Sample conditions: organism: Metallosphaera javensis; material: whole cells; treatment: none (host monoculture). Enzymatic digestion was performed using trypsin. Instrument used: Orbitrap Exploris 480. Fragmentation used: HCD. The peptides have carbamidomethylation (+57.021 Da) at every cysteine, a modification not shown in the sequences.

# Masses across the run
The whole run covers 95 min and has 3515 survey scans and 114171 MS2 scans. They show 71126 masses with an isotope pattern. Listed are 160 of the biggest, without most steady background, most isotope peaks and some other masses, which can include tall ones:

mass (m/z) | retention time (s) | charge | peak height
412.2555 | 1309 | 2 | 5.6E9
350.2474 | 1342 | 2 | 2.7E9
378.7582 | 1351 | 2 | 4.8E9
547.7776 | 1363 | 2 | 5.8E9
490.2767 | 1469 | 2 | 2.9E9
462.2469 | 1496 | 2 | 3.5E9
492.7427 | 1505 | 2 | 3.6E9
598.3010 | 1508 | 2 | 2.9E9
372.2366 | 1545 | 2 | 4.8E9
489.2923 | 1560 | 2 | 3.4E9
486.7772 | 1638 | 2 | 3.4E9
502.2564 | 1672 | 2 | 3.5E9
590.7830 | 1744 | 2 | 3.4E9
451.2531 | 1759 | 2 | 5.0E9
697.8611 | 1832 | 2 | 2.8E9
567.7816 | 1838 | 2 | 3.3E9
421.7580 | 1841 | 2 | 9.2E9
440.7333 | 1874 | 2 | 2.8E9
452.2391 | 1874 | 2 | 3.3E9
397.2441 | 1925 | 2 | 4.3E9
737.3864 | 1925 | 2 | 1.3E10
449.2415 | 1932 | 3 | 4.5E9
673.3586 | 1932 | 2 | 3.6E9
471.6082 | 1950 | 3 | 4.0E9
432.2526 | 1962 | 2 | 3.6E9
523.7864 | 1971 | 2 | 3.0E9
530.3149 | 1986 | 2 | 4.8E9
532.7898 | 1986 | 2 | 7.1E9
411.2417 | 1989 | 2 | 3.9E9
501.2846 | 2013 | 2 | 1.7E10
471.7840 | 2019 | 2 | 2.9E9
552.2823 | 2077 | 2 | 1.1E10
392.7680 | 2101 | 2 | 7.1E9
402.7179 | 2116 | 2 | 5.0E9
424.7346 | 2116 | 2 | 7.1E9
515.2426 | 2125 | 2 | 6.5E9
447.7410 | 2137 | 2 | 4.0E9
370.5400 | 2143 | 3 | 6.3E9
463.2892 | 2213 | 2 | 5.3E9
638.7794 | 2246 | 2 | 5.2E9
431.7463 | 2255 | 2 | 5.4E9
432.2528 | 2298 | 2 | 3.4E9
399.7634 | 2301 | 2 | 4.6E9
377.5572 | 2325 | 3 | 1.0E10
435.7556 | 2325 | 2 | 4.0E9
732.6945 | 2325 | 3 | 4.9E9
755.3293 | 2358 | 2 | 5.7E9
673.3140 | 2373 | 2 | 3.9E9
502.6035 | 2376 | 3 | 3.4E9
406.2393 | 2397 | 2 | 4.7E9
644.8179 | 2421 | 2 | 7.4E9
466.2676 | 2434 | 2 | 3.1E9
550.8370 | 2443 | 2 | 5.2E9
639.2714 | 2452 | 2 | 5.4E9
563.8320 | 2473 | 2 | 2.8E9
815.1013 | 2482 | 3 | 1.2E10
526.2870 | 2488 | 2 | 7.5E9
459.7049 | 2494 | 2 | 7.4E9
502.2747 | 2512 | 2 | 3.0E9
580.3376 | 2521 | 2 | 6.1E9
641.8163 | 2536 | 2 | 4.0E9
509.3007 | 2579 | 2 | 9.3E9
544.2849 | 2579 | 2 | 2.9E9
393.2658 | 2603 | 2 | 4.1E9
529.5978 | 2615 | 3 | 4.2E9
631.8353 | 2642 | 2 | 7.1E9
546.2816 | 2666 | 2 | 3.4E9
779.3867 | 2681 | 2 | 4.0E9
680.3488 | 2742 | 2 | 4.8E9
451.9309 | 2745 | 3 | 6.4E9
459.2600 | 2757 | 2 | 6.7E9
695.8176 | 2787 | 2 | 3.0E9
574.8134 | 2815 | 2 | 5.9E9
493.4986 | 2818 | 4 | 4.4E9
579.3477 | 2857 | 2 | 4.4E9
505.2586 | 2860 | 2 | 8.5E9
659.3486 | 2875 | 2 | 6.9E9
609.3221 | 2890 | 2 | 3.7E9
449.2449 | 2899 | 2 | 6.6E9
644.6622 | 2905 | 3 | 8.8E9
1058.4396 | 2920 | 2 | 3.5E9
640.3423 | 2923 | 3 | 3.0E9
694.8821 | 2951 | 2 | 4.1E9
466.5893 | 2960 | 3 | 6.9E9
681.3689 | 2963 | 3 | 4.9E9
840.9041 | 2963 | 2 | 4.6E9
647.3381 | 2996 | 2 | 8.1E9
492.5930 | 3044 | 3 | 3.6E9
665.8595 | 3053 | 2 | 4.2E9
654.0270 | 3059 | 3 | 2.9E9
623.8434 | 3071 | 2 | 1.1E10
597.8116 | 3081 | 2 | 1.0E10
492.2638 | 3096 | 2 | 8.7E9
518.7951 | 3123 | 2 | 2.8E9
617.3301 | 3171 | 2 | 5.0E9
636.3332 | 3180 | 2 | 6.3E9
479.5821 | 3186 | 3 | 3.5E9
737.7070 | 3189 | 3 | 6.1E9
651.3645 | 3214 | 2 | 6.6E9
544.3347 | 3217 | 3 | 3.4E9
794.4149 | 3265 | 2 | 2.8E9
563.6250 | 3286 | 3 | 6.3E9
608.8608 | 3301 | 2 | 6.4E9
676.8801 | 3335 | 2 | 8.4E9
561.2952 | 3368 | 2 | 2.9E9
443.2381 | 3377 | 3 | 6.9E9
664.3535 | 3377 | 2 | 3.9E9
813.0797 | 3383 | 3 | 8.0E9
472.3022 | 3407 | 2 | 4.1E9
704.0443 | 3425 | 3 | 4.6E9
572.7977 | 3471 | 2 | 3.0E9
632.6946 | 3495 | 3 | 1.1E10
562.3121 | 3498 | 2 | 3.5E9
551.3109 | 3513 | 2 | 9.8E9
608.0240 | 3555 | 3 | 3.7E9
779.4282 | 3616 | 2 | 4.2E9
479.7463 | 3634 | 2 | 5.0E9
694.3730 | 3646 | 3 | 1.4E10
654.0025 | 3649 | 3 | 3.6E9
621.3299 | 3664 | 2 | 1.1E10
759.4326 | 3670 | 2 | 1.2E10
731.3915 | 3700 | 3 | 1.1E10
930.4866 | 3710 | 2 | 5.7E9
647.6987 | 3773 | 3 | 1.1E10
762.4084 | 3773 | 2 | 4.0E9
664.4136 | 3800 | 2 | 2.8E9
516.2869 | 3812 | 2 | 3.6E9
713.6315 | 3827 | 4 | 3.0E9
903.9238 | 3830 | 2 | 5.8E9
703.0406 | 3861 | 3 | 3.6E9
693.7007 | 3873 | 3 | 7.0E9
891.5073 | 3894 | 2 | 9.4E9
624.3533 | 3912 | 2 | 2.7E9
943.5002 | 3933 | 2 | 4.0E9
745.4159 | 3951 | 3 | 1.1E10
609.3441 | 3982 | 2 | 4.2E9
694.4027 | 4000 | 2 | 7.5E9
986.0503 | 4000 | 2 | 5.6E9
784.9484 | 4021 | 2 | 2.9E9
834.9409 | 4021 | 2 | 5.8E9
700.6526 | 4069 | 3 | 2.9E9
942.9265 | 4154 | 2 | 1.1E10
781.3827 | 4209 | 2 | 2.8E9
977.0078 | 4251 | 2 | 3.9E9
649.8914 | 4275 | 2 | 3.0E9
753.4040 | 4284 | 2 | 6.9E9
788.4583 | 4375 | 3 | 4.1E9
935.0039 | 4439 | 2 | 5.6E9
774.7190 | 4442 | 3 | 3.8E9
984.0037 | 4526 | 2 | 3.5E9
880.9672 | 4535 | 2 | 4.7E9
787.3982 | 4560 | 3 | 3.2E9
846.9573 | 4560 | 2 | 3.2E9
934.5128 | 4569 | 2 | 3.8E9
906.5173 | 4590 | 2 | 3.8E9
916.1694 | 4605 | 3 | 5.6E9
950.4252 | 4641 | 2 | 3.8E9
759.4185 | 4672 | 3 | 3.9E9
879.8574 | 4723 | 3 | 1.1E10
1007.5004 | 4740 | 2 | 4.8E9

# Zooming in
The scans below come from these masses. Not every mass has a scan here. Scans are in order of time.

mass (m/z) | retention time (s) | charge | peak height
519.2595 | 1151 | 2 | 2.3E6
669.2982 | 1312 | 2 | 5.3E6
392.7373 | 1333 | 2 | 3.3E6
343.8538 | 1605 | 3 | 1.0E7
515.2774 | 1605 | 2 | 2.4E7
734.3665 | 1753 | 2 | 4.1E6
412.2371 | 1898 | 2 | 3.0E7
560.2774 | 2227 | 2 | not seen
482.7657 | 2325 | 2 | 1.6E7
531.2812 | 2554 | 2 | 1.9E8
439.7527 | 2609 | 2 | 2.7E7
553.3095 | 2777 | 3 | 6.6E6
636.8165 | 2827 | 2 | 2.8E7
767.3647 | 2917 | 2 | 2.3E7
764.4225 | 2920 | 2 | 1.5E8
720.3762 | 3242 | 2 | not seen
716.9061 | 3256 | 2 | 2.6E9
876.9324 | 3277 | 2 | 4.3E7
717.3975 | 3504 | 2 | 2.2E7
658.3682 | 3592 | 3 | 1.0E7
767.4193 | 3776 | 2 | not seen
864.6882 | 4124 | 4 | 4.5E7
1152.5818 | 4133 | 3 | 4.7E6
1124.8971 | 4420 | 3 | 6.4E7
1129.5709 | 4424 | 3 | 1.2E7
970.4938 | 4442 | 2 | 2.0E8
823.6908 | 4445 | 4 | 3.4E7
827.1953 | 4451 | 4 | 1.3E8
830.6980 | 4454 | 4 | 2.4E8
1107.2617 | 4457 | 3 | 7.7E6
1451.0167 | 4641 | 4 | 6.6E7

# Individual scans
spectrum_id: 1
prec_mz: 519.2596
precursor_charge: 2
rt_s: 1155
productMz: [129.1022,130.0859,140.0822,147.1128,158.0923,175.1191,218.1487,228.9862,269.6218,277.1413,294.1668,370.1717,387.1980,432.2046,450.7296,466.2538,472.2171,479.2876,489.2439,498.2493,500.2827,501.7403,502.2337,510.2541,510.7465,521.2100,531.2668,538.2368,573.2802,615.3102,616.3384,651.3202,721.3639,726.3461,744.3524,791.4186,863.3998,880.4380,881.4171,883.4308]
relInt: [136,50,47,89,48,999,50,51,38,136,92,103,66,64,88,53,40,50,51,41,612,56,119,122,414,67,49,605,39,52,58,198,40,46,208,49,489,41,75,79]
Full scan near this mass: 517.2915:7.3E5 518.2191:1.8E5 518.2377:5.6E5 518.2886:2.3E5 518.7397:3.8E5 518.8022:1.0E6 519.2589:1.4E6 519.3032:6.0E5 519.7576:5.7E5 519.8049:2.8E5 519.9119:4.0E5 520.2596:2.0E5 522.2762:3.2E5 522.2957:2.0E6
What each peak is:
175.1191: y1 +R
387.1980: y3 +PD
500.2827: y4 +L
615.3102: y5 +D
744.3524: y6 +E
450.7296: y7^2 +R
294.1668: b2 +HR
538.2368: b4 +ED
269.6218: b4^2
651.3202: b5 +L
863.3998: b7 +PD
432.2046: b7^2
158.0923: y1-NH3
370.1717: y3-NH3
726.3461: y6-H2O
883.4308: y7-NH3
277.1413: b2-NH3
521.2100: b4-NH3
510.2541: p-H2O^2
510.7465: p-NH3^2
Plausible peptides: {"HREDLPDR": "99%"}

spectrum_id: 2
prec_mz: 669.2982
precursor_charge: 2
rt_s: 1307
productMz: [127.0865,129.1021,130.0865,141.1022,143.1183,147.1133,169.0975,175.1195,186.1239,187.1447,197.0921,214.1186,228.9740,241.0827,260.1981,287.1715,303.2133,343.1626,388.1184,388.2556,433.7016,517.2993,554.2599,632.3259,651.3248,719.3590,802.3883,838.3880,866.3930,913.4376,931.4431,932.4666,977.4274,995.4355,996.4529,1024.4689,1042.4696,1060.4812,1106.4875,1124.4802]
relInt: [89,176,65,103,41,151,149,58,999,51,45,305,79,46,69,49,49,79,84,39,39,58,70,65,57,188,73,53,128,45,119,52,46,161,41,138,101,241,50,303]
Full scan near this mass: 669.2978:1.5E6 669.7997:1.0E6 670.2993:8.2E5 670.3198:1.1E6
What each peak is:
147.1133: y1 +K
260.1981: y2 +L
388.2556: y3 +Q
719.3590: y6 +TDD
866.3930: y7 +M(+15.99)
433.7016: y7^2
995.4355: y8 +E
1124.4802: y9 +E
214.1186: b2 +NV
343.1626: b3 +E
129.1021: y1-H2O
130.0865: y1-NH3
931.4431: y8-CH4SO
977.4274: y8-H2O
1060.4812: y9-CH4SO
197.0921: b2-NH3
186.1239: a2
Plausible peptides: {"NVEEM(+15.99)TDDQLK": "99%"}

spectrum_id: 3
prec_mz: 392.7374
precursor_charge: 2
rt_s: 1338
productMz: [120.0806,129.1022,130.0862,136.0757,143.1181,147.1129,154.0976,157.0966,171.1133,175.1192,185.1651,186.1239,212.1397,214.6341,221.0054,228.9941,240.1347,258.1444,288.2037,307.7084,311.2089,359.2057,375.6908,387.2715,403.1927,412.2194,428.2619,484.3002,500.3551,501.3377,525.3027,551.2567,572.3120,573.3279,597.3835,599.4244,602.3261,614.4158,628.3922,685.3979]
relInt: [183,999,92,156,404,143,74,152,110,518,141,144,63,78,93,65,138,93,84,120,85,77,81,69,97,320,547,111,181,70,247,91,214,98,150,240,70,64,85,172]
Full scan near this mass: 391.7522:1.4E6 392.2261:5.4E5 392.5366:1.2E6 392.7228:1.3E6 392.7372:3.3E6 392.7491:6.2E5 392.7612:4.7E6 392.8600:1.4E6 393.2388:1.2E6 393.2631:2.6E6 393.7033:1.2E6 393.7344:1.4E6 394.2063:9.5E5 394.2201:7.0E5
What each peak is:
175.1192: y1 +R
359.2057: y3 +SP
572.3120: y5 +NV
185.1651: a2
Plausible peptides: {"IVNVSPR": "85%", "something else": "15%"}

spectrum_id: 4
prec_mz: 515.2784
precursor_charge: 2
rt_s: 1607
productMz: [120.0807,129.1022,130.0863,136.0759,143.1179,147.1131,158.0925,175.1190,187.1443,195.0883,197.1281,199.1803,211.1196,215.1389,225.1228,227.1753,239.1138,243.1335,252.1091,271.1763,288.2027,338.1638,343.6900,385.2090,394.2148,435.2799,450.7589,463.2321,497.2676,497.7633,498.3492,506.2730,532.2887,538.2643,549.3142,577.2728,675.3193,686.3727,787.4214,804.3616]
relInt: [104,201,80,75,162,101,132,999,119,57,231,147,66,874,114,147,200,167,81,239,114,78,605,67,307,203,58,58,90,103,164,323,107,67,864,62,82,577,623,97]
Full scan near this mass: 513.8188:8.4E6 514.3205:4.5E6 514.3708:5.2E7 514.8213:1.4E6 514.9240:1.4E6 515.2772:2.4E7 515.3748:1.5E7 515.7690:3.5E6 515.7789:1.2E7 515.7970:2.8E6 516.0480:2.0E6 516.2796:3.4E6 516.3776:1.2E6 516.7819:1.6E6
What each peak is:
175.1190: y1 +R
288.2027: y2 +I
549.3142: y4 +NF
686.3727: y5 +H
343.6900: y5^2
787.4214: y6 +T
394.2148: y6^2
450.7589: y7^2 +L
243.1335: b2 +EL
158.0925: y1-NH3
271.1763: y2-NH3
532.2887: y4-NH3
385.2090: y6-H2O^2
225.1228: b2-H2O
463.2321: b4-H2O
577.2728: b5-H2O
215.1389: a2
506.2730: p-H2O^2
211.1196: int. TH-CO
239.1138: int. TH
252.1091: int. HN
120.0807: Imm-F
Plausible peptides: {"ELTHNFIR": "99%"}

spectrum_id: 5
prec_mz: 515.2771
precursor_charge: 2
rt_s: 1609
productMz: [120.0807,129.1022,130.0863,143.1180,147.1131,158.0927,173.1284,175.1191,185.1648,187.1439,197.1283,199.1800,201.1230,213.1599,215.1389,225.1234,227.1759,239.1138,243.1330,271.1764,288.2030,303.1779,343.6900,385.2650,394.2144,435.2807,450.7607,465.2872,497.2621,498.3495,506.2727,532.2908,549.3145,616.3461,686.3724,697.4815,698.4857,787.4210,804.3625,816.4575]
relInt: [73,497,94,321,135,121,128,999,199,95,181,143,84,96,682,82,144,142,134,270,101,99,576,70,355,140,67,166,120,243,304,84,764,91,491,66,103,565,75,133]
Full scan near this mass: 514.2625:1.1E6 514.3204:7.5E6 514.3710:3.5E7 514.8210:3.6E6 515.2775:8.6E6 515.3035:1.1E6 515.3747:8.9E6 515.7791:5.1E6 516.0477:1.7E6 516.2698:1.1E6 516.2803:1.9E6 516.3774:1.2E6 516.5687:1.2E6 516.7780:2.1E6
The same precursor as scan 4 and at about the same time. The peaks in common include scan 4's y1, y2, y4, y5, y5^2, y6, y6^2 and y7^2.
What each peak is:
175.1191: y1 +R
288.2030: y2 +I
549.3145: y4 +NF
686.3724: y5 +H
343.6900: y5^2
787.4210: y6 +T
394.2144: y6^2
450.7607: y7^2 +L
243.1330: b2 +EL
158.0927: y1-NH3
271.1764: y2-NH3
532.2908: y4-NH3
225.1234: b2-H2O
215.1389: a2
506.2727: p-H2O^2
239.1138: int. TH
120.0807: Imm-F
Plausible peptides: {"ELTHNFIR": "99%"}

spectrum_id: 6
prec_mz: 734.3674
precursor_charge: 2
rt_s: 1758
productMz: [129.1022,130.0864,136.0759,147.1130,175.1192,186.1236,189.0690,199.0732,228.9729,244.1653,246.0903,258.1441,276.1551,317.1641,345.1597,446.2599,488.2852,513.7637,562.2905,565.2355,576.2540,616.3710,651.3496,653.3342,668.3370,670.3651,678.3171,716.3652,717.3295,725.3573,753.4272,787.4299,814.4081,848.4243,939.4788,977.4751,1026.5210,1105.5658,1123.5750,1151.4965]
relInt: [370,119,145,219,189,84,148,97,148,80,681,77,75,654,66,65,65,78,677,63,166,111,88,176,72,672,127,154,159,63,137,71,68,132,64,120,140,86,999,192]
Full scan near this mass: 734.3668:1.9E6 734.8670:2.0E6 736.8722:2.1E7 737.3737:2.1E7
What each peak is:
147.1130: y1 +K
276.1551: y2 +E
446.2599: y4 +GI
616.3710: y6 +GI
753.4272: y7 +H
1026.5210: y10 +SGE
513.7637: y10^2
1123.5750: y11 +P
562.2905: y11^2
189.0690: b2 +MG
246.0903: b3 +G
345.1597: b4 +V
129.1022: y1-H2O
130.0864: y1-NH3
258.1441: y2-H2O
1105.5658: y11-H2O
317.1641: a4
725.3573: p-H2O^2
565.2355: int. PSGEHG
Plausible peptides: {"MGGVPSGEHGIGIEK": "99%"}

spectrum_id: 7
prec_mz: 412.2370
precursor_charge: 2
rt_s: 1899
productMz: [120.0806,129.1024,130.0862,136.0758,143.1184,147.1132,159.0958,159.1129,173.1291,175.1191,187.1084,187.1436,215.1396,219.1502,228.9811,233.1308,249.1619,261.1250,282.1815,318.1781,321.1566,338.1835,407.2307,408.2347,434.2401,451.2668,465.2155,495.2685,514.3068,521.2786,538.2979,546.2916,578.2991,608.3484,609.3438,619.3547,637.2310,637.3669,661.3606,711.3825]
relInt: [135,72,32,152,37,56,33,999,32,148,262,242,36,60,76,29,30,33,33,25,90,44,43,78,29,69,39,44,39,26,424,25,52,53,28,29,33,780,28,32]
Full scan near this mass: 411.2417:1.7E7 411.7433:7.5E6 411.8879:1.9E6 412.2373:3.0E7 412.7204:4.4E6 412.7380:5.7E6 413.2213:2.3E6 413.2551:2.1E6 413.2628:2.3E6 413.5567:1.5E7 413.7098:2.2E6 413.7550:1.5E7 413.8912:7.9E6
What each peak is:
175.1191: y1 +R
338.1835: y2 +Y
451.2668: y3 +L
538.2979: y4 +S
637.3669: y5 +V
187.1084: b2 +SV
321.1566: y2-NH3
434.2401: y3-NH3
619.3547: y5-H2O
159.1129: a2
136.0758: Imm-Y
Plausible peptides: {"SVVSLYR": "99%"}

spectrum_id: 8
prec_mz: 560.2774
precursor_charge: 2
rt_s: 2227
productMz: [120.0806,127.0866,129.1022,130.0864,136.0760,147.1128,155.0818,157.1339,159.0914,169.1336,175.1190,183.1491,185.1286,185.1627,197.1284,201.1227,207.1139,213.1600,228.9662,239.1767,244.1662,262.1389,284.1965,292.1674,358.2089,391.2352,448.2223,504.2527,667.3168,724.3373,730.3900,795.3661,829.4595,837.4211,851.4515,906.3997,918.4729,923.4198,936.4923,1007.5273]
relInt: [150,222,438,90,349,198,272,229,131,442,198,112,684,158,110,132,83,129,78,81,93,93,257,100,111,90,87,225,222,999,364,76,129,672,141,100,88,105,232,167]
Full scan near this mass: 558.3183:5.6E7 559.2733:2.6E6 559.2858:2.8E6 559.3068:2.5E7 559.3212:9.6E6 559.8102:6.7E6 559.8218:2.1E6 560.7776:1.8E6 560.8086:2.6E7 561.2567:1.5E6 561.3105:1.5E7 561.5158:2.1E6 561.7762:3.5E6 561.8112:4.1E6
What each peak is:
147.1128: y1 +K
262.1389: y2 +D
448.2223: y3 +W
795.3661: y6 +EAF
923.4198: y7 +Q
197.1284: b2 +PV
129.1022: y1-H2O
130.0864: y1-NH3
906.3997: y7-NH3
169.1336: a2
120.0806: Imm-F
159.0914: Imm-W
Plausible peptides: {"PVQEAFWDK": "85%", "something else": "15%"}

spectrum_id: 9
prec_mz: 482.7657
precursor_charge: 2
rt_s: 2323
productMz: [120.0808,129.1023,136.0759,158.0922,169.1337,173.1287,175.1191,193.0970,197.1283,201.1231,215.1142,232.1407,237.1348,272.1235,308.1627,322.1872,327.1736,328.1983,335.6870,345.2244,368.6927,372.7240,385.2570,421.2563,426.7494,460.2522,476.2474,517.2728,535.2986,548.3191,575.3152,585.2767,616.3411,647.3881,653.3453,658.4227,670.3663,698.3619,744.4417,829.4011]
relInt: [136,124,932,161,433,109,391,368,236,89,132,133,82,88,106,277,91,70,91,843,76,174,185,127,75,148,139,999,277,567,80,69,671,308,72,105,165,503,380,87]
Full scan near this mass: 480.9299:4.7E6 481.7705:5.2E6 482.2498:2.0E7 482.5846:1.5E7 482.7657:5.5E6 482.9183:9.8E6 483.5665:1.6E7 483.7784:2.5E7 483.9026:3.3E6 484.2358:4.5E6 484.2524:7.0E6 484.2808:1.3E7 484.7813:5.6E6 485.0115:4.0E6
What each peak is:
175.1191: y1 +R
385.2570: y3 +PL
548.3191: y4 +Y
647.3881: y5 +V
744.4417: y6 +P
372.7240: y6^2
158.0922: y1-NH3
193.0970: a2
136.0759: Imm-Y
Plausible peptides: {"GYPVYPLR": "95%"}

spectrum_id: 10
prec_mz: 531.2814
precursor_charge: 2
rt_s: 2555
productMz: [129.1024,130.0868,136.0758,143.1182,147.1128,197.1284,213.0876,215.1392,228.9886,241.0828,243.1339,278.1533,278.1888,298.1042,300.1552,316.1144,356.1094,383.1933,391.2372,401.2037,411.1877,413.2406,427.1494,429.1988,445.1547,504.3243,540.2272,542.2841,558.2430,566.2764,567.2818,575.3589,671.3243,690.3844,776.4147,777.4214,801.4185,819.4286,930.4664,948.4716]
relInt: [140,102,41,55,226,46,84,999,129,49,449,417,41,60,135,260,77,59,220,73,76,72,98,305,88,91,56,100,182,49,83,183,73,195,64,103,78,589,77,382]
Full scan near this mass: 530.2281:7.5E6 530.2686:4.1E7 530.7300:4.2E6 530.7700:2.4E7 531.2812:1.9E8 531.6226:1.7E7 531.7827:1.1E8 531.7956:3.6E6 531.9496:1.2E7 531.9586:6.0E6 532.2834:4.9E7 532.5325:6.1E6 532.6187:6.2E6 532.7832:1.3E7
What each peak is:
147.1128: y1 +K
278.1533: y2 +M
391.2372: y3 +I
504.3243: y4 +L
575.3589: y5 +A
690.3844: y6 +D
819.4286: y7 +E
948.4716: y8 +E
243.1339: b2 +LE
558.2430: b5 +EDA
671.3243: b6 +L
129.1024: y1-H2O
130.0868: y1-NH3
801.4185: y7-H2O
930.4664: y8-H2O
540.2272: b5-H2O
215.1392: a2
298.1042: int. EDA-H2O
300.1552: int. DAL
316.1144: int. EDA
413.2406: int. DALI
429.1988: int. EDAL
445.1547: int. EEDA
Plausible peptides: {"LEEDALIMK": "99%"}

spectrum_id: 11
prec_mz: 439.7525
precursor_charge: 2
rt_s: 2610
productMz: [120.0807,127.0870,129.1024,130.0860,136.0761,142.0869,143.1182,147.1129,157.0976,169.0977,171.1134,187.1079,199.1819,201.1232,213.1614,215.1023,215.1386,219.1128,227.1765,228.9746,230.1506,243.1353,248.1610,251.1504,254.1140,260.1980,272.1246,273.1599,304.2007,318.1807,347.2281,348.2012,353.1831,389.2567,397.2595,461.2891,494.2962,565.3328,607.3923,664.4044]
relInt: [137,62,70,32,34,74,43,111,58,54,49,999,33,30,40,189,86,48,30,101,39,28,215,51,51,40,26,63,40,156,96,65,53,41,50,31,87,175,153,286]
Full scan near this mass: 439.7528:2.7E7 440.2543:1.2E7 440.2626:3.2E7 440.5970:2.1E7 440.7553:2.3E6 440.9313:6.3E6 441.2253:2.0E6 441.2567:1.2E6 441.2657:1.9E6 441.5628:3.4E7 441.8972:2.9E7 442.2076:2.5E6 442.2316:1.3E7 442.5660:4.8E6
What each peak is:
147.1129: y1 +K
248.1610: y2 +T
347.2281: y3 +V
494.2962: y4 +F
565.3328: y5 +A
664.4044: y6 +V
215.1023: b2 +DV
129.1024: y1-H2O
130.0860: y1-NH3
230.1506: y2-H2O
187.1079: a2
143.1182: int. VA-CO
171.1134: int. VA
201.1232: int. VT
219.1128: int. AF
318.1807: int. VAF
120.0807: Imm-F
Plausible peptides: {"DVVAFVTK": "99%"}

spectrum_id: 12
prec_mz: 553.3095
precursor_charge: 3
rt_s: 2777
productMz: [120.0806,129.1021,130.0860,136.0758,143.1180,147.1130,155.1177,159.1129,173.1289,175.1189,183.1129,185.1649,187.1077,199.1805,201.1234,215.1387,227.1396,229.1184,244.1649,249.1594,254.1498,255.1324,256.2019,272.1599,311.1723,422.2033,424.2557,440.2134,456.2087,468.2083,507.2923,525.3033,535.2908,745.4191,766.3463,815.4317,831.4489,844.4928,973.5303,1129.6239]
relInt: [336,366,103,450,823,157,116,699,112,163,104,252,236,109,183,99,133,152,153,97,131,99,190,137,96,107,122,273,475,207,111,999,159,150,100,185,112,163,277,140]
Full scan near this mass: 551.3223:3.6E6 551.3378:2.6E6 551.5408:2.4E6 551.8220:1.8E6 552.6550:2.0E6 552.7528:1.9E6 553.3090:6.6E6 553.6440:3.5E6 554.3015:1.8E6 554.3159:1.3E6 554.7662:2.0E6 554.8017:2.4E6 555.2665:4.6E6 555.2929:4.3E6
What each peak is:
147.1130: y1 +K
745.4191: y6
844.4928: y7 +V
973.5303: y8 +E
1129.6239: y10 +GV
187.1077: b2 +SV
129.1021: y1-H2O
130.0860: y1-NH3
159.1129: a2
254.1498: int. LSA-H2O
272.1599: int. LSA
Plausible peptides: {"SVLSAAGVEVDEVRVK": "90%"}

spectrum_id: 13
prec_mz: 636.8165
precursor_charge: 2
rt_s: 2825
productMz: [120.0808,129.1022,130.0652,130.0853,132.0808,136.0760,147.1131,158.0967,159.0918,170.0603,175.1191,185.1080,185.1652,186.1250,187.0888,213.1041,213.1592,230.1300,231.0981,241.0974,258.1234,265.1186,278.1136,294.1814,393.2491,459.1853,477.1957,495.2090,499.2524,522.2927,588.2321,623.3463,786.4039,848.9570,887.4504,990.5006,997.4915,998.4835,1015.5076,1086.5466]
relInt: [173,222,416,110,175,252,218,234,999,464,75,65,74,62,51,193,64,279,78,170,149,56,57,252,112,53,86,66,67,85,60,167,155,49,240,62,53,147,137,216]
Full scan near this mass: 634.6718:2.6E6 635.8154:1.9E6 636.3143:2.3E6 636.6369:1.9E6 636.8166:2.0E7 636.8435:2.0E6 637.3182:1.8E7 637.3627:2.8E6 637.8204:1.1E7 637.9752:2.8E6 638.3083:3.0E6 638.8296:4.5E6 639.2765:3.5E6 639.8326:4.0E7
What each peak is:
147.1131: y1 +K
294.1814: y2 +F
393.2491: y3 +V
522.2927: y4 +E
623.3463: y5 +T
786.4039: y6 +Y
887.4504: y7 +T
1015.5076: y8 +Q
1086.5466: y9 +A
258.1234: b2 +WA
129.1022: y1-H2O
130.0853: y1-NH3
997.4915: y8-H2O
998.4835: y8-NH3
499.2524: y8-H2O^2
230.1300: a2
231.0981: int. TE
265.1186: int. TY
495.2090: int. TYTE
120.0808: Imm-F
136.0760: Imm-Y
159.0918: Imm-W
Plausible peptides: {"WAQTYTEVFK": "99%"}

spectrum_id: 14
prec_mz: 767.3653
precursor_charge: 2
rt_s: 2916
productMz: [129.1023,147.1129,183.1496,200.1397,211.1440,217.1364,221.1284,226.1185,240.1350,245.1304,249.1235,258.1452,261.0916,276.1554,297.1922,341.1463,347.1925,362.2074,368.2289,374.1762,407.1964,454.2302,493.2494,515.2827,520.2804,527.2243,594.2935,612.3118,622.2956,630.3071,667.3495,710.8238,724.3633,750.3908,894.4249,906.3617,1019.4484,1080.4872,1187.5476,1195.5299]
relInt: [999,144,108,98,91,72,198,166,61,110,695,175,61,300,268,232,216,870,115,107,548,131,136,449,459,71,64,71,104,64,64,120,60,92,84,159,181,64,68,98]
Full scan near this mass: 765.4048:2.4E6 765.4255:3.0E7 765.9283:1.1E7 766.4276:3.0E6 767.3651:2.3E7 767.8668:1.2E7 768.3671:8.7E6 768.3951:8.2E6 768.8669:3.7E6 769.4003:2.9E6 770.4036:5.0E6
What each peak is:
347.1925: y3 +KAE
515.2827: y5 +PA
630.3071: y6 +D
894.4249: y8 +TY
1195.5299: y10 +DW
710.8238: y12^2 +PQ
211.1440: b2 +LP
454.2302: b4 +QD
1019.4484: b8
1187.5476: b10 +PA
622.2956: b5-H2O
183.1496: a2
297.1922: int. PAK
341.1463: int. PQD
368.2289: int. PAKA
527.2243: int. PQDW
Plausible peptides: {"LPQDWTYDPAKAE": "98%"}

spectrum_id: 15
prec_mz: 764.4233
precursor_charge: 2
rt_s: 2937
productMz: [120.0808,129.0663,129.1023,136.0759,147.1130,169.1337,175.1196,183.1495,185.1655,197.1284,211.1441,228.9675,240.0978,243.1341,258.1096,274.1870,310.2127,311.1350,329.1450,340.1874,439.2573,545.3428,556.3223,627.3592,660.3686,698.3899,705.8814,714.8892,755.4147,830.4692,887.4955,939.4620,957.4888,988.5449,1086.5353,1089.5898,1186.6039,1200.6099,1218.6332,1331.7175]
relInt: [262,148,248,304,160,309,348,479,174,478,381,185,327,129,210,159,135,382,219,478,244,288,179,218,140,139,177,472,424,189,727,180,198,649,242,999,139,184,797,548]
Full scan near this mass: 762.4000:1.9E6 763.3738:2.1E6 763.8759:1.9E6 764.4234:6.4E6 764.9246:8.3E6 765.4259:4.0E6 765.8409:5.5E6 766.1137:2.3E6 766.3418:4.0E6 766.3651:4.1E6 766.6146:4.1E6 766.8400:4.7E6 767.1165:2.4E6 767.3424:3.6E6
What each peak is:
175.1196: y1 +R
274.1870: y2 +V
545.3428: y5 +TVA
660.3686: y6 +D
830.4692: y8 +GL
887.4955: y9 +G
988.5449: y10 +T
1089.5898: y11 +T
1218.6332: y12 +E
1331.7175: y13 +L
714.8892: y14^2 +P
197.1284: b2 +VP
310.2127: b3 +L
439.2573: b4 +E
705.8814: y14-H2O^2
169.1337: a2
755.4147: p-H2O^2
183.1495: int. PL-CO
211.1441: int. PL
243.1341: int. LE
340.1874: int. PLE
Plausible peptides: {"VPLETTGGLDTVAVR": "99%"}

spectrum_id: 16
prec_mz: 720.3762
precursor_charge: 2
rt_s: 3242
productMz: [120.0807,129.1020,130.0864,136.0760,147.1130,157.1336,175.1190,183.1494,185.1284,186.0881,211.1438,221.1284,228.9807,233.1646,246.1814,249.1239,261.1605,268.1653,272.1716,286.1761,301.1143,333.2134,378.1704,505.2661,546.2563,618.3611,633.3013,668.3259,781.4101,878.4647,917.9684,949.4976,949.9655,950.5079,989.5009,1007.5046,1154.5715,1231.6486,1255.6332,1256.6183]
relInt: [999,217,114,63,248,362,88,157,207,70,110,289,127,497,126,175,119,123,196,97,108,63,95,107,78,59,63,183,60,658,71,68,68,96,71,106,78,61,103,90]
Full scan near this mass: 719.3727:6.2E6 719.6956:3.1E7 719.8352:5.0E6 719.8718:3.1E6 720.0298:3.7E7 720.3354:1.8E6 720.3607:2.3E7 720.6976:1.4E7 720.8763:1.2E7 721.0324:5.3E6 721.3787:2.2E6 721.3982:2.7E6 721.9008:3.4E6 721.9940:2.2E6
What each peak is:
147.1130: y1 +K
246.1814: y2 +V
333.2134: y3 +S
505.2661: y5 +GD
668.3259: y6 +Y
781.4101: y7 +I
878.4647: y8 +P
1007.5046: y9 +E
1154.5715: y10 +F
1255.6332: y11 +T
185.1284: b2 +AI
286.1761: b3 +T
129.1020: y1-H2O
130.0864: y1-NH3
989.5009: y9-H2O
268.1653: b3-H2O
157.1336: a2
183.1494: int. PI-CO
211.1438: int. PI
221.1284: int. TF-CO
249.1239: int. TF
546.2563: int. PIYGD
120.0807: Imm-F
136.0760: Imm-Y
Plausible peptides: {"AITFEPIYGDSVK": "99%"}

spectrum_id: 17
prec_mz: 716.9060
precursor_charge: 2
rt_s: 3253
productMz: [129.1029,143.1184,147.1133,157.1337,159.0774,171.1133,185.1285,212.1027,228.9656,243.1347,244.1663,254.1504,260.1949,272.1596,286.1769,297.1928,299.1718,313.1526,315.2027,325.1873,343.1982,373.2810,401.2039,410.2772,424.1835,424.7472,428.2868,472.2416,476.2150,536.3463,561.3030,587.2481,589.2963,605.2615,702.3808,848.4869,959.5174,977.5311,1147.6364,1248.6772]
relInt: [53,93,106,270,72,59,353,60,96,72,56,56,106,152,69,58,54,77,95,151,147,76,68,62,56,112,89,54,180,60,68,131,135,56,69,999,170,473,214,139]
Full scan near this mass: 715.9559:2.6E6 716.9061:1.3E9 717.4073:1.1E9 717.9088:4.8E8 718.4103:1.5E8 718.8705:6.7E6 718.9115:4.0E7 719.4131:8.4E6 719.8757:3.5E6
What each peak is:
147.1133: y1 +K
260.1949: y2 +L
373.2810: y3 +I
536.3463: y4 +Y
848.4869: y7 +PTN
424.7472: y7^2
977.5311: y8 +E
1147.6364: y10 +GI
1248.6772: y11 +T
185.1285: b2 +LA
286.1769: b3 +T
343.1982: b4 +G
129.1029: y1-H2O
959.5174: y8-H2O
325.1873: b4-H2O
157.1337: a2
315.2027: a4
143.1184: int. GI-CO
159.0774: int. TG
171.1133: int. GI
243.1347: int. IE
254.1504: int. TGI-H2O
272.1596: int. TGI
313.1526: int. PTN
401.2039: int. TGIE
476.2150: int. PTNY
589.2963: int. PTNYI
702.3808: int. PTNYIL
Plausible peptides: {"LATGIEPTNYILK": "99%"}

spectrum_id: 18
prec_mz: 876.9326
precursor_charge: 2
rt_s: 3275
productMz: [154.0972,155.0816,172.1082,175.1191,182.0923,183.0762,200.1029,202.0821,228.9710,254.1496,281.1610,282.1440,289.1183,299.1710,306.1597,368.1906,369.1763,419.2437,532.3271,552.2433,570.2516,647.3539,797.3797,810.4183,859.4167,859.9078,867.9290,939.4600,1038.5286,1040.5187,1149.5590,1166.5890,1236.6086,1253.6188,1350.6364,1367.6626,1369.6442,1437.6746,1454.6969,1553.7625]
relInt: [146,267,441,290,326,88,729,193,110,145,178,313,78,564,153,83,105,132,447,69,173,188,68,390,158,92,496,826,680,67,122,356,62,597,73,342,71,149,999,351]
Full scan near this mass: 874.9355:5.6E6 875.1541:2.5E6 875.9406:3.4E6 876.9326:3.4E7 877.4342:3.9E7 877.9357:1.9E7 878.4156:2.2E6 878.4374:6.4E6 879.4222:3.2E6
What each peak is:
175.1191: y1 +R
306.1597: y2 +M
419.2437: y3 +L
532.3271: y4 +L
647.3539: y5 +D
810.4183: y6 +Y
939.4600: y7 +E
1038.5286: y8 +V
1166.5890: y9 +Q
1253.6188: y10 +S
1367.6626: y11 +N
1454.6969: y12 +S
1553.7625: y13 +V
200.1029: b2 +QA
299.1710: b3 +V
1149.5590: y9-NH3
1350.6364: y11-NH3
1437.6746: y12-NH3
182.0923: b2-H2O
183.0762: b2-NH3
281.1610: b3-H2O
282.1440: b3-NH3
368.1906: b4-H2O
369.1763: b4-NH3
570.2516: b6-NH3
797.3797: b8-NH3
172.1082: a2
867.9290: p-H2O^2
202.0821: int. SN
Plausible peptides: {"QAVSNSQVEYDLLMR": "99%"}

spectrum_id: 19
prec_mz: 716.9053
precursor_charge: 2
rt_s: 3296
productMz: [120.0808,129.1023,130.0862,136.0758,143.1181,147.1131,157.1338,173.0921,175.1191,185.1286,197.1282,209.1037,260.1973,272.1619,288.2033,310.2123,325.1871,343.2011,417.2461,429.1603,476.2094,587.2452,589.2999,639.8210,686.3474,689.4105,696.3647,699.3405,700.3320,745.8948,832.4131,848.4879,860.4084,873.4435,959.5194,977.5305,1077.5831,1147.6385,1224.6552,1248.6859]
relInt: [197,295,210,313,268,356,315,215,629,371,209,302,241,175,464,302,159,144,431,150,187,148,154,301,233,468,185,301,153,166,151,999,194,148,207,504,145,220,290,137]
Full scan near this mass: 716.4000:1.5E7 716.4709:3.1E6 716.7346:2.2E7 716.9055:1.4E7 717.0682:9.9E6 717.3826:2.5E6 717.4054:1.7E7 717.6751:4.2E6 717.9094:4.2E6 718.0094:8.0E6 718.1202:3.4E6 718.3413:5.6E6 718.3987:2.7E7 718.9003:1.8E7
Same precursor as scan 17. The peaks in common include scan 17's b2, b4, y1, y2, y7, y8, y10 and y11.
What each peak is:
147.1131: y1 +K
260.1973: y2 +L
848.4879: y7
977.5305: y8 +E
1147.6385: y10 +GI
1248.6859: y11 +T
185.1286: b2 +LA
343.2011: b4 +TG
129.1023: y1-H2O
130.0862: y1-NH3
959.5194: y8-H2O
325.1871: b4-H2O
157.1338: a2
272.1619: int. TGI
589.2999: int. PTNYI
136.0758: Imm-Y
Plausible peptides: {"LATGIEPTNYILK": "99%"}

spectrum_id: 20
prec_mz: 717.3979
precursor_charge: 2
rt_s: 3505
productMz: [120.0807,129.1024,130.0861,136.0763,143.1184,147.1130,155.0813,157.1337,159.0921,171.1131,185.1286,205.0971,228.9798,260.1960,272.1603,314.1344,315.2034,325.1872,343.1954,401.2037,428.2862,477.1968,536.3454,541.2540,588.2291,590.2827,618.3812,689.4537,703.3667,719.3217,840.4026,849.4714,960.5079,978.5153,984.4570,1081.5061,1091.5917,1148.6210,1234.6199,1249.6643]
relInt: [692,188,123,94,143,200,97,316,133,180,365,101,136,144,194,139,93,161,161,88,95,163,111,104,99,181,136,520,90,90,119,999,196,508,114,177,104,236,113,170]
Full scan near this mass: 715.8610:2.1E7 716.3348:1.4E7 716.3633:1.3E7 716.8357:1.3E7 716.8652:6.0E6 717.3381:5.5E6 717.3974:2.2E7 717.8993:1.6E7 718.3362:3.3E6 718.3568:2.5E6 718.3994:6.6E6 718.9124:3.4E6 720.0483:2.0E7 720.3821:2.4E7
Against scan 17, the neutral mass is about 0.98 Da heavier. Shared peaks include that scan's b2, b4, y1, y2 and y4. Shifted by that mass: scan 17's y7 to 849.4714, y8 to 978.5153, y10 to 1148.6210, y11 to 1249.6643.
What each peak is:
147.1130: y1 +K
260.1960: y2 +L
536.3454: y4 +YI
849.4714: y7 +PTN(+0.98)
978.5153: y8 +E
1091.5917: y9 +I
1148.6210: y10 +G
1249.6643: y11 +T
185.1286: b2 +LA
343.1954: b4 +TG
129.1024: y1-H2O
130.0861: y1-NH3
960.5079: y8-H2O
325.1872: b4-H2O
157.1337: a2
315.2034: a4
143.1184: int. GI-CO
171.1131: int. GI
272.1603: int. TGI
314.1344: int. PTN(+0.98)
401.2037: int. TGIE
477.1968: int. PTN(+0.98)Y
590.2827: int. PTN(+0.98)YI
703.3667: int. PTN(+0.98)YIL
136.0763: Imm-Y
Plausible peptides: {"LATGIEPTN(+0.98)YILK": "95%"}

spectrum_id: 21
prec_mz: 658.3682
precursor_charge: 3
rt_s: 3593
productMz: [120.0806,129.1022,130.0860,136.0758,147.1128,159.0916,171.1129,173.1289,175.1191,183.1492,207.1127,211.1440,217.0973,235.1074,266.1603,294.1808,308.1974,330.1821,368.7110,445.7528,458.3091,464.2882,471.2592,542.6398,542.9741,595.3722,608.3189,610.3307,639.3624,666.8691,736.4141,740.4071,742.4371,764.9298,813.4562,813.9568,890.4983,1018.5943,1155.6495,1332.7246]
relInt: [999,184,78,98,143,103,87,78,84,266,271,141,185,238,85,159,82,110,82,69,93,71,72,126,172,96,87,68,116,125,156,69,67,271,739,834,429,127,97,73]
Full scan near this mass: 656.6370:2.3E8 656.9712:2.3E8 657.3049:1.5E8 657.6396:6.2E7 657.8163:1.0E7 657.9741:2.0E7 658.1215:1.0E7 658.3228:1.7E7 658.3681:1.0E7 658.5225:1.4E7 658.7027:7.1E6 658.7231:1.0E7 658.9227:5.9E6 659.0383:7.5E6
What each peak is:
147.1128: y1 +K
294.1808: y2 +F
464.2882: y4 +GL
890.4983: y8
445.7528: y8^2
1018.5943: y9 +K
1155.6495: y10 +H
764.9298: y13^2 +PIY
813.4562: y14^2 +P
542.6398: y14^3
235.1074: b2 +FS
129.1022: y1-H2O
130.0860: y1-NH3
217.0973: b2-H2O
330.1821: b3-H2O
207.1127: a2
171.1129: int. LG
183.1492: int. LP-CO
211.1440: int. LP
266.1603: int. HK
308.1974: int. LPP
471.2592: int. PPIY
608.3189: int. PPIYH
639.3624: int. PIYHK
736.4141: int. PPIYHK
120.0806: Imm-F
136.0758: Imm-Y
542.9741: y14^3 13C
813.9568: y14^2 13C
Plausible peptides: {"FSLPPIYHKPSELGLFK": "99%"}

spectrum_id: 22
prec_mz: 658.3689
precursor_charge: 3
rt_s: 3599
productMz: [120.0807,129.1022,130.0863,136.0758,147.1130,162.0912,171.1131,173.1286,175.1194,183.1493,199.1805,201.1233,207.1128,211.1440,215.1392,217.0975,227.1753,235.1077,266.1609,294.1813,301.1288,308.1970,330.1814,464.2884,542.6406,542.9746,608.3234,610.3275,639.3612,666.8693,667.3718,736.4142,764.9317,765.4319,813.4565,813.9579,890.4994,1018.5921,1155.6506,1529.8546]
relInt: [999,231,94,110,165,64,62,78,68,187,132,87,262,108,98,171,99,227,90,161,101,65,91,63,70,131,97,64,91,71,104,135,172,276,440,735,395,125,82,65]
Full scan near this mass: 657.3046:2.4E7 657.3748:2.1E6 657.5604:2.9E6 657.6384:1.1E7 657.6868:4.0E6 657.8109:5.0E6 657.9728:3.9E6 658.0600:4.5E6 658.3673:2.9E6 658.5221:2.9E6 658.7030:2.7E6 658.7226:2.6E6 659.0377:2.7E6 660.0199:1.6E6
Same precursor as scan 21 and at about the same time. The peaks in common include that scan's y2, y4, y8, y9, y10, y13^2, y14^2 and y14^3.
What each peak is:
147.1130: y1 +K
294.1813: y2 +F
464.2884: y4 +GL
890.4994: y8
1018.5921: y9 +K
1155.6506: y10 +H
764.9317: y13^2 +PIY
813.4565: y14^2 +P
542.6406: y14^3
235.1077: b2 +FS
129.1022: y1-H2O
130.0863: y1-NH3
217.0975: b2-H2O
330.1814: b3-H2O
207.1128: a2
171.1131: int. LG
173.1286: int. SL-CO
183.1493: int. LP-CO
201.1233: int. SL
211.1440: int. LP
266.1609: int. HK
301.1288: int. YH
308.1970: int. LPP
608.3234: int. PPIYH
639.3612: int. PIYHK
736.4142: int. PPIYHK
120.0807: Imm-F
136.0758: Imm-Y
542.9746: y14^3 13C
765.4319: y13^2 13C
813.9579: y14^2 13C
Plausible peptides: {"FSLPPIYHKPSELGLFK": "99%"}

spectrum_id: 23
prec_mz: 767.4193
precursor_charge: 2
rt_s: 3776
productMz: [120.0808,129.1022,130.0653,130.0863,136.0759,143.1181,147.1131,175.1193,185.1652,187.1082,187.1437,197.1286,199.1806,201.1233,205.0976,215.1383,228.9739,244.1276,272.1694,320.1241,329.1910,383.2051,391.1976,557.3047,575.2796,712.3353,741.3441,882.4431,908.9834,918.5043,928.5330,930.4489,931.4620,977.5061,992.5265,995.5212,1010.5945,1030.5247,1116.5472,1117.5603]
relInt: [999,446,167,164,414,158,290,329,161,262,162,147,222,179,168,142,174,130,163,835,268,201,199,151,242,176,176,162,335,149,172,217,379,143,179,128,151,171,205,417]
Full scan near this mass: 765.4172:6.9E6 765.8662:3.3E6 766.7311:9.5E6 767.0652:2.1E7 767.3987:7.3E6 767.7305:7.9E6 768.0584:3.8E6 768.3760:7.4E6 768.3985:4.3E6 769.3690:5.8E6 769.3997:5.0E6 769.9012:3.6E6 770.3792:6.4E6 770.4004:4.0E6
What each peak is: nothing assigned
Plausible peptides: no confident match

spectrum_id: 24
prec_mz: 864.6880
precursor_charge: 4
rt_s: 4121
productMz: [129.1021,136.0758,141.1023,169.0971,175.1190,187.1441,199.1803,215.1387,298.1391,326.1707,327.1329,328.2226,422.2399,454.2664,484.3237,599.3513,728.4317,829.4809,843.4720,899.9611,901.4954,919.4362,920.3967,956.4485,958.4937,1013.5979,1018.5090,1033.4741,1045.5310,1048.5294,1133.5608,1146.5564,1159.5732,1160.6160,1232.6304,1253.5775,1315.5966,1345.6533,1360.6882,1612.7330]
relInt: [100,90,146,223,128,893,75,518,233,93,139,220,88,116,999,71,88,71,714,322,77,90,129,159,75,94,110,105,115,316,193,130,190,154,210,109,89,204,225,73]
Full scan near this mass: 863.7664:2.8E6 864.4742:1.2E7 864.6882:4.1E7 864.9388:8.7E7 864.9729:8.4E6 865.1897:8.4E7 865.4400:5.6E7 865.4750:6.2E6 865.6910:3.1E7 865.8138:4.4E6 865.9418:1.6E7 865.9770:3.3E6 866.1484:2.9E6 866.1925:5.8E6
What each peak is: nothing assigned
Plausible peptides: unidentified

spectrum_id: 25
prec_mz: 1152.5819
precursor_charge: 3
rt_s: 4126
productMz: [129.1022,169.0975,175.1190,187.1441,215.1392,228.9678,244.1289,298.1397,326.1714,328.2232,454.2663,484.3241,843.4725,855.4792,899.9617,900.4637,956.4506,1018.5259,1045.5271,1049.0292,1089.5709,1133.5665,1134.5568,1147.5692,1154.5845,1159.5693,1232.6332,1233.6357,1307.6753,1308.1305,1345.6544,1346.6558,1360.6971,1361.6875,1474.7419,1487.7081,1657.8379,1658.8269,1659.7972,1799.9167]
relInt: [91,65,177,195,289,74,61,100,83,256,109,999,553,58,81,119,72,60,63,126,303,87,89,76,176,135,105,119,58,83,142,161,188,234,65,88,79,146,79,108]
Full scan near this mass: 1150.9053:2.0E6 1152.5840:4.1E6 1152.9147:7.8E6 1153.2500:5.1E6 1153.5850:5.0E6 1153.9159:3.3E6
What each peak is: nothing assigned
Plausible peptides: no reliable match

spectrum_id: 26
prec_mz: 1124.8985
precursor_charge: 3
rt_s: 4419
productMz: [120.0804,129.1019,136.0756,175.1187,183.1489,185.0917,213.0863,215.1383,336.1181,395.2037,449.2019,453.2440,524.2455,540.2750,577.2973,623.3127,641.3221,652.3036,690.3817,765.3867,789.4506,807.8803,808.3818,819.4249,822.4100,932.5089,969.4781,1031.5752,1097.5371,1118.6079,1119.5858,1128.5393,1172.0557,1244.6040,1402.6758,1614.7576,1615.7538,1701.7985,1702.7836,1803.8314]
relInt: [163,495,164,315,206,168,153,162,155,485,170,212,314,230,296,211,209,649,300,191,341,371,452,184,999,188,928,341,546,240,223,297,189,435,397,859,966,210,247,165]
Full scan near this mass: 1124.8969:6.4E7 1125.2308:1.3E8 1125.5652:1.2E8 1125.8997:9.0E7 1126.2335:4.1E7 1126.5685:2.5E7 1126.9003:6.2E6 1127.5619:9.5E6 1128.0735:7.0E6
What each peak is:
175.1187: y1 +R
395.2037: y3 +GY
524.2455: y4 +E
652.3036: y5 +Q
765.3867: y6 +I
822.4100: y7 +G
969.4781: y8 +F
1097.5371: y9 +Q
1244.6040: y10 +F
1402.6758: y12 +GT
1614.7576: y14 +PD
807.8803: y14^2
1701.7985: y15 +S
819.4249: b7
932.5089: b8 +L
1031.5752: b9 +V
1118.6079: b10 +S
215.1383: a2
185.0917: int. SP
213.0863: int. PD
336.1181: int. DGY
449.2019: int. DGYL
453.2440: int. PLGGQ
120.0804: Imm-F
136.0756: Imm-Y
808.3818: y14^2 13C
1615.7538: y14 13C
Plausible peptides: {"EIKDGYLLVSPLGGQTSPDGTFQFGIQEGYR": "99%"}

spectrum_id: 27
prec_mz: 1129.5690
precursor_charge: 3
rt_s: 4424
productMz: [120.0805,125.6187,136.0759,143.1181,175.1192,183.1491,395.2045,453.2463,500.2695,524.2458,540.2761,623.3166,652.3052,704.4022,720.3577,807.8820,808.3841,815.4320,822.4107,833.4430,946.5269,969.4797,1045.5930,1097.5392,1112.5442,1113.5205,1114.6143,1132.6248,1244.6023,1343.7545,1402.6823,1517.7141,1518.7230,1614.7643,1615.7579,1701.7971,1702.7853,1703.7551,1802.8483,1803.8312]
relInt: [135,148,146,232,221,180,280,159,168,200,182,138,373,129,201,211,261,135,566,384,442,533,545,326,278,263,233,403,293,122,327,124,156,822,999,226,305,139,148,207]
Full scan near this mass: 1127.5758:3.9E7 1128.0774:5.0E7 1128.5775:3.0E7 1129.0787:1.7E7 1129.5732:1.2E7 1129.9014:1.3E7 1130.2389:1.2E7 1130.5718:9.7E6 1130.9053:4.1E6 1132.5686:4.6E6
What each peak is:
175.1192: y1 +R
395.2045: y3 +GY
524.2458: y4 +E
652.3052: y5 +Q
822.4107: y7 +GI
969.4797: y8 +F
1097.5392: y9 +Q
1244.6023: y10 +F
1402.6823: y12 +GT
1517.7141: y13 +D
1614.7643: y14 +P
807.8820: y14^2
1701.7971: y15 +S
1802.8483: y16 +T
500.2695: b4
720.3577: b6 +GY
833.4430: b7 +L
946.5269: b8 +L
1045.5930: b9 +V
1132.6248: b10 +S
815.4320: b7-H2O
1114.6143: b10-H2O
453.2463: int. PLGGQ
120.0805: Imm-F
136.0759: Imm-Y
808.3841: y14^2 13C
1518.7230: y13 13C
1615.7579: y14 13C
Plausible peptides: {"EIK(+14.02)DGYLLVSPLGGQTSPDGTFQFGIQEGYR": "45%", "EIKD(+14.02)GYLLVSPLGGQTSPDGTFQFGIQEGYR": "30%", "E(+14.02)IKDGYLLVSPLGGQTSPDGTFQFGIQEGYR": "15%"}

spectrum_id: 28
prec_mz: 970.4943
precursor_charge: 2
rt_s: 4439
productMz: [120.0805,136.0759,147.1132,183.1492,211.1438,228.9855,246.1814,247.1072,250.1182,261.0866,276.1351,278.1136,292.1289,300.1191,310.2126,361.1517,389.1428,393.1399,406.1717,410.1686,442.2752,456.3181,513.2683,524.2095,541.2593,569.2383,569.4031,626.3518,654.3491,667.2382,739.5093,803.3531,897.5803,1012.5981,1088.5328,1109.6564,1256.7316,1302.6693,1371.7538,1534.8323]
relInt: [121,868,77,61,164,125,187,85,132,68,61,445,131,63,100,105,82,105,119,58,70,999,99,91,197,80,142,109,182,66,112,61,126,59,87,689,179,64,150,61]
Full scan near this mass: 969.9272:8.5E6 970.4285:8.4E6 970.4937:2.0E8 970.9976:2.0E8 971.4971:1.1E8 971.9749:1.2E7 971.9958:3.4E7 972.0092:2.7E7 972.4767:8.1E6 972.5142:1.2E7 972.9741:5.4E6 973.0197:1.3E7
What each peak is:
147.1132: y1 +K
246.1814: y2 +V
456.3181: y4 +PL
569.4031: y5 +L
739.5093: y7 +GL
897.5803: y9 +SA
1012.5981: y10 +D
1109.6564: y11 +P
1256.7316: y12 +F
1371.7538: y13 +D
1534.8323: y14 +Y
292.1289: b3 +GAY
406.1717: b4 +N
569.2383: b5 +Y
389.1428: b4-NH3
667.2382: b6-NH3
183.1492: int. LP-CO
211.1438: int. LP
250.1182: int. YN-CO
278.1136: int. YN
300.1191: int. PDS
310.2126: int. PLV
393.1399: int. NYD
541.2593: int. PDSAGL
120.0805: Imm-F
136.0759: Imm-Y
Plausible peptides: {"GAYNYDFPDSAGLLPLVK": "99%"}

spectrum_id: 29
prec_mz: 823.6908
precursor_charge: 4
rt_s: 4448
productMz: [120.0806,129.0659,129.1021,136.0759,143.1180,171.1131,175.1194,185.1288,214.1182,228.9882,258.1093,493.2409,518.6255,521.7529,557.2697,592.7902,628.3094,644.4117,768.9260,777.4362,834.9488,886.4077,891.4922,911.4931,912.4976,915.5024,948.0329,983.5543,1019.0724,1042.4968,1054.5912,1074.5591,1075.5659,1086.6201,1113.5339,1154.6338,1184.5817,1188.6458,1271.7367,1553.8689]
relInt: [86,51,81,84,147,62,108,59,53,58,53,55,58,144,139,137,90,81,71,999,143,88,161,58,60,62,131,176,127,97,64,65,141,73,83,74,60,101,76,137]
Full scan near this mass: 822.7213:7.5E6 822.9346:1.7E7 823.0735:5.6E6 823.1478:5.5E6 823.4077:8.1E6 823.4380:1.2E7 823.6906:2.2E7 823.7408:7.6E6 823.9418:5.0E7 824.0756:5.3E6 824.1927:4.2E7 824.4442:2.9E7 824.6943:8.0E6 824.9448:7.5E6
What each peak is:
175.1194: y1 +R
644.4117: y5
1086.6201: y9
1271.7367: y11 +GK
1553.8689: y14 +PGQ
777.4362: y14^2
518.6255: y14^3
834.9488: y15^2 +D
891.4922: y16^2 +L
948.0329: y17^2 +I
983.5543: y18^2 +A
1019.0724: y19^2 +A
1054.5912: y20^2 +A
171.1131: b2 +GI
886.4077: b9
1042.4968: b11 +VG
1113.5339: b12 +A
1184.5817: b13 +A
768.9260: y14-NH3^2
143.1180: a2
129.0659: int. GA
185.1288: int. AI
214.1182: int. AAA
258.1093: int. GEA
Plausible peptides: {"GIGEACGLQVGAAAAAILDPGQGKDVLDEVIKR": "90%"}

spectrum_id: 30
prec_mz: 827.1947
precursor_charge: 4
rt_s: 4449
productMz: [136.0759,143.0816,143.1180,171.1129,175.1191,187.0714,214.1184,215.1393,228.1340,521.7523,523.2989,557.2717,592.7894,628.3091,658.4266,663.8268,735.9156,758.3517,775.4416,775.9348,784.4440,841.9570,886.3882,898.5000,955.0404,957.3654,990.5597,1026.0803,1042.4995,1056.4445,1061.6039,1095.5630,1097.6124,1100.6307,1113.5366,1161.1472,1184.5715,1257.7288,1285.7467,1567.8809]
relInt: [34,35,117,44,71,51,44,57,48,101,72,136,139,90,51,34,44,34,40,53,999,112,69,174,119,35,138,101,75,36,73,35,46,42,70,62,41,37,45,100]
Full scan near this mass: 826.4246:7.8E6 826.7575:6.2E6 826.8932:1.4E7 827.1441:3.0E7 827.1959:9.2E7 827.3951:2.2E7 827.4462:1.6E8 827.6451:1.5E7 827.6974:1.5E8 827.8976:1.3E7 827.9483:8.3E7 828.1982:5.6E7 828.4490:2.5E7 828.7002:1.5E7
Against scan 29, the neutral mass is about 14.02 Da heavier. Shared peaks include scan 29's b2, b11, b12, b13 and y1. Moved by the same mass, divided by the ion's charge: that scan's y5 to 658.4266, y9 to 1100.6307, y11 to 1285.7467, y14 to 1567.8809, y14^2 to 784.4440.
What each peak is:
175.1191: y1 +R
658.4266: y5
1100.6307: y9
1285.7467: y11 +GK
735.9156: y13^2 +GQ
1567.8809: y14 +P
784.4440: y14^2
523.2989: y14^3
841.9570: y15^2 +D
898.5000: y16^2 +L
955.0404: y17^2 +I
990.5597: y18^2 +A
1026.0803: y19^2 +A
1061.6039: y20^2 +A
1161.1472: y23^2 +GAA
171.1129: b2 +GI
228.1340: b3 +G
758.3517: b8
1042.4995: b11 +QVG
1113.5366: b12 +A
1184.5715: b13 +A
775.4416: y14-H2O^2
775.9348: y14-NH3^2
143.1180: a2
143.0816: int. AA
187.0714: int. GE
214.1184: int. AAA
Plausible peptides: {"GIGEACGLQVGAAAAAILDPGQGKDVLDEVIK(+14.02)R": "65%", "GIGEACGLQVGAAAAAILDPGQGKDVLDE(+14.02)VIKR": "20%", "something else": "15%"}

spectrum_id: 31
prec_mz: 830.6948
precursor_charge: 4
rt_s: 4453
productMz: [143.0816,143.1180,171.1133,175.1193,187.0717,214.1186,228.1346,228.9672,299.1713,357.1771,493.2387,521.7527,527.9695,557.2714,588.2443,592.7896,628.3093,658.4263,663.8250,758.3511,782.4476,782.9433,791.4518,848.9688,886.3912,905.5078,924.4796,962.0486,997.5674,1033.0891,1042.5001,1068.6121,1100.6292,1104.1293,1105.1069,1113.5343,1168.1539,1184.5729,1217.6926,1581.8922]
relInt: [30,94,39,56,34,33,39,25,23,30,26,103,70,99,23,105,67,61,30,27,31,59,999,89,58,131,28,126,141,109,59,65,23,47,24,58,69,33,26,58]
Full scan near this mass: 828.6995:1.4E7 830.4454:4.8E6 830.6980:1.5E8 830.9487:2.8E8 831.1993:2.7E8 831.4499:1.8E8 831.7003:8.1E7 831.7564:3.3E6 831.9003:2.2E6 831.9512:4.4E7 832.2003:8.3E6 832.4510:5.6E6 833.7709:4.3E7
Compared with scan 29, the neutral mass is about 28.02 Da heavier. The peaks in common include that scan's b2, b11, b12, b13 and y1. Moved by the same mass, divided by the ion's charge: that scan's y14 to 1581.8922, y14^2 to 791.4518, y14^3 to 527.9695, y15^2 to 848.9688, y16^2 to 905.5078.
What each peak is:
175.1193: y1 +R
658.4263: y5
1100.6292: y9
1581.8922: y14
791.4518: y14^2
527.9695: y14^3
848.9688: y15^2 +D
905.5078: y16^2 +L
962.0486: y17^2 +I
997.5674: y18^2 +A
1033.0891: y19^2 +A
1068.6121: y20^2 +A
1104.1293: y21^2 +A
1168.1539: y23^2 +GA
1217.6926: y24^2 +V
171.1133: b2 +GI
228.1346: b3 +G
357.1771: b4 +E
588.2443: b6 +AC
758.3511: b8 +GL
1042.5001: b11 +QVG
1113.5343: b12 +A
1184.5729: b13 +A
782.4476: y14-H2O^2
782.9433: y14-NH3^2
143.1180: a2
143.0816: int. AA
187.0717: int. GE
214.1186: int. AAA
299.1713: int. GLQ
Plausible peptides: {"GIGEACGLQVGAAAAAILDPGQGK(+14.02)DVLDEVIK(+14.02)R": "60%", "GIGEACGLQVGAAAAAILDPGQGK(+14.02)DVLDE(+14.02)VIKR": "20%", "something else": "20%"}

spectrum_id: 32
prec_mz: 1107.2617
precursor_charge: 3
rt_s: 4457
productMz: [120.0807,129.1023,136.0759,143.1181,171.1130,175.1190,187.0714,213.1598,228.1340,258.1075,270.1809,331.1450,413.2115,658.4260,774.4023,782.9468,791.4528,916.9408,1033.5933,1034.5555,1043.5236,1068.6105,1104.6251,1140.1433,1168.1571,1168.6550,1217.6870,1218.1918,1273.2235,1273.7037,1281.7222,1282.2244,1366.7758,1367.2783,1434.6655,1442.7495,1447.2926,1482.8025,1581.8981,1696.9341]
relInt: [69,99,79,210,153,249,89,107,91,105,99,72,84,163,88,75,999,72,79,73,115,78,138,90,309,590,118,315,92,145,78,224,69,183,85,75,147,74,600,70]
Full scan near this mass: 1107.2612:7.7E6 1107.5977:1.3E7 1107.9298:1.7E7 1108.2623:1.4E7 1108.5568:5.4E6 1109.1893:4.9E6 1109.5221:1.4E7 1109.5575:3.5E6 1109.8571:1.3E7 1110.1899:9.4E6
What each peak is:
175.1190: y1 +R
658.4260: y5
1581.8981: y14
791.4528: y14^2
1696.9341: y15 +D
1068.6105: y20^2
1168.1571: y23^2 +GAA
1217.6870: y24^2 +V
1281.7222: y25^2 +Q
1366.7758: y27^2 +GL
171.1130: b2 +GI
228.1340: b3 +G
782.9468: y14-NH3^2
143.1181: a2
187.0714: int. GE
213.1598: int. VL
258.1075: int. GEA
331.1450: int. CGL
1168.6550: y23^2 13C
1218.1918: y24^2 13C
1282.2244: y25^2 13C
1367.2783: y27^2 13C
Plausible peptides: {"GIGEACGLQVGAAAAAILDPGQGK(+14.02)DVLDEVIK(+14.02)R": "15%", "GIGEACGLQVGAAAAAILDPGQGKD(+14.02)VLDEVIK(+14.02)R": "10%", "GIGEACGLQVGAAAAAILDPGQGKDVLD(+14.02)EVIK(+14.02)R": "10%", "something else": "65%"}

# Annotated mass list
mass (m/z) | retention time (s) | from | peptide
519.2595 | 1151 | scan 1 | HREDLPDR
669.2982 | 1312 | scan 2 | NVEEM(+15.99)TDDQLK
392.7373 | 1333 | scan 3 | IVNVSPR
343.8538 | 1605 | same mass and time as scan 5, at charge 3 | ELTHNFIR
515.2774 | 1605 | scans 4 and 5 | ELTHNFIR
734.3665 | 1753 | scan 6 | MGGVPSGEHGIGIEK
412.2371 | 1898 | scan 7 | SVVSLYR
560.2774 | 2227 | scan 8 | PVQEAFWDK
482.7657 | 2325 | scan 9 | GYPVYPLR
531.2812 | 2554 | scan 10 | LEEDALIMK
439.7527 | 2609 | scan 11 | DVVAFVTK
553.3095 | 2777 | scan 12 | SVLSAAGVEVDEVRVK
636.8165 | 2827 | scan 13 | WAQTYTEVFK
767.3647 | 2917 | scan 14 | LPQDWTYDPAKAE
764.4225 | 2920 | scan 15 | VPLETTGGLDTVAVR
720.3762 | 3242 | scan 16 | AITFEPIYGDSVK
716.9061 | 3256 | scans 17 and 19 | LATGIEPTNYILK
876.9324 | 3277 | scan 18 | QAVSNSQVEYDLLMR
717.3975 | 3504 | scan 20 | LATGIEPTN(+0.98)YILK
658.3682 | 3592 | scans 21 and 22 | FSLPPIYHKPSELGLFK
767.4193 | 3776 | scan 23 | no label
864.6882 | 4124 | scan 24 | no label
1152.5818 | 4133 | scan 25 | no label
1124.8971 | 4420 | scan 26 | EIKDGYLLVSPLGGQTSPDGTFQFGIQEGYR
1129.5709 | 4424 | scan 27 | EIK(+14.02)DGYLLVSPLGGQTSPDGTFQFGIQEGYR (site uncertain)
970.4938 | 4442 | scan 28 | GAYNYDFPDSAGLLPLVK
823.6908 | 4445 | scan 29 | GIGEACGLQVGAAAAAILDPGQGKDVLDEVIKR
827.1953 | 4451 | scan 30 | GIGEACGLQVGAAAAAILDPGQGKDVLDEVIK(+14.02)R (site uncertain)
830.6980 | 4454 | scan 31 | GIGEACGLQVGAAAAAILDPGQGK(+14.02)DVLDEVIK(+14.02)R (uncertain)
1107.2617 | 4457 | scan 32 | GIGEACGLQVGAAAAAILDPGQGK(+14.02)DVLDEVIK(+14.02)R (only a guess)
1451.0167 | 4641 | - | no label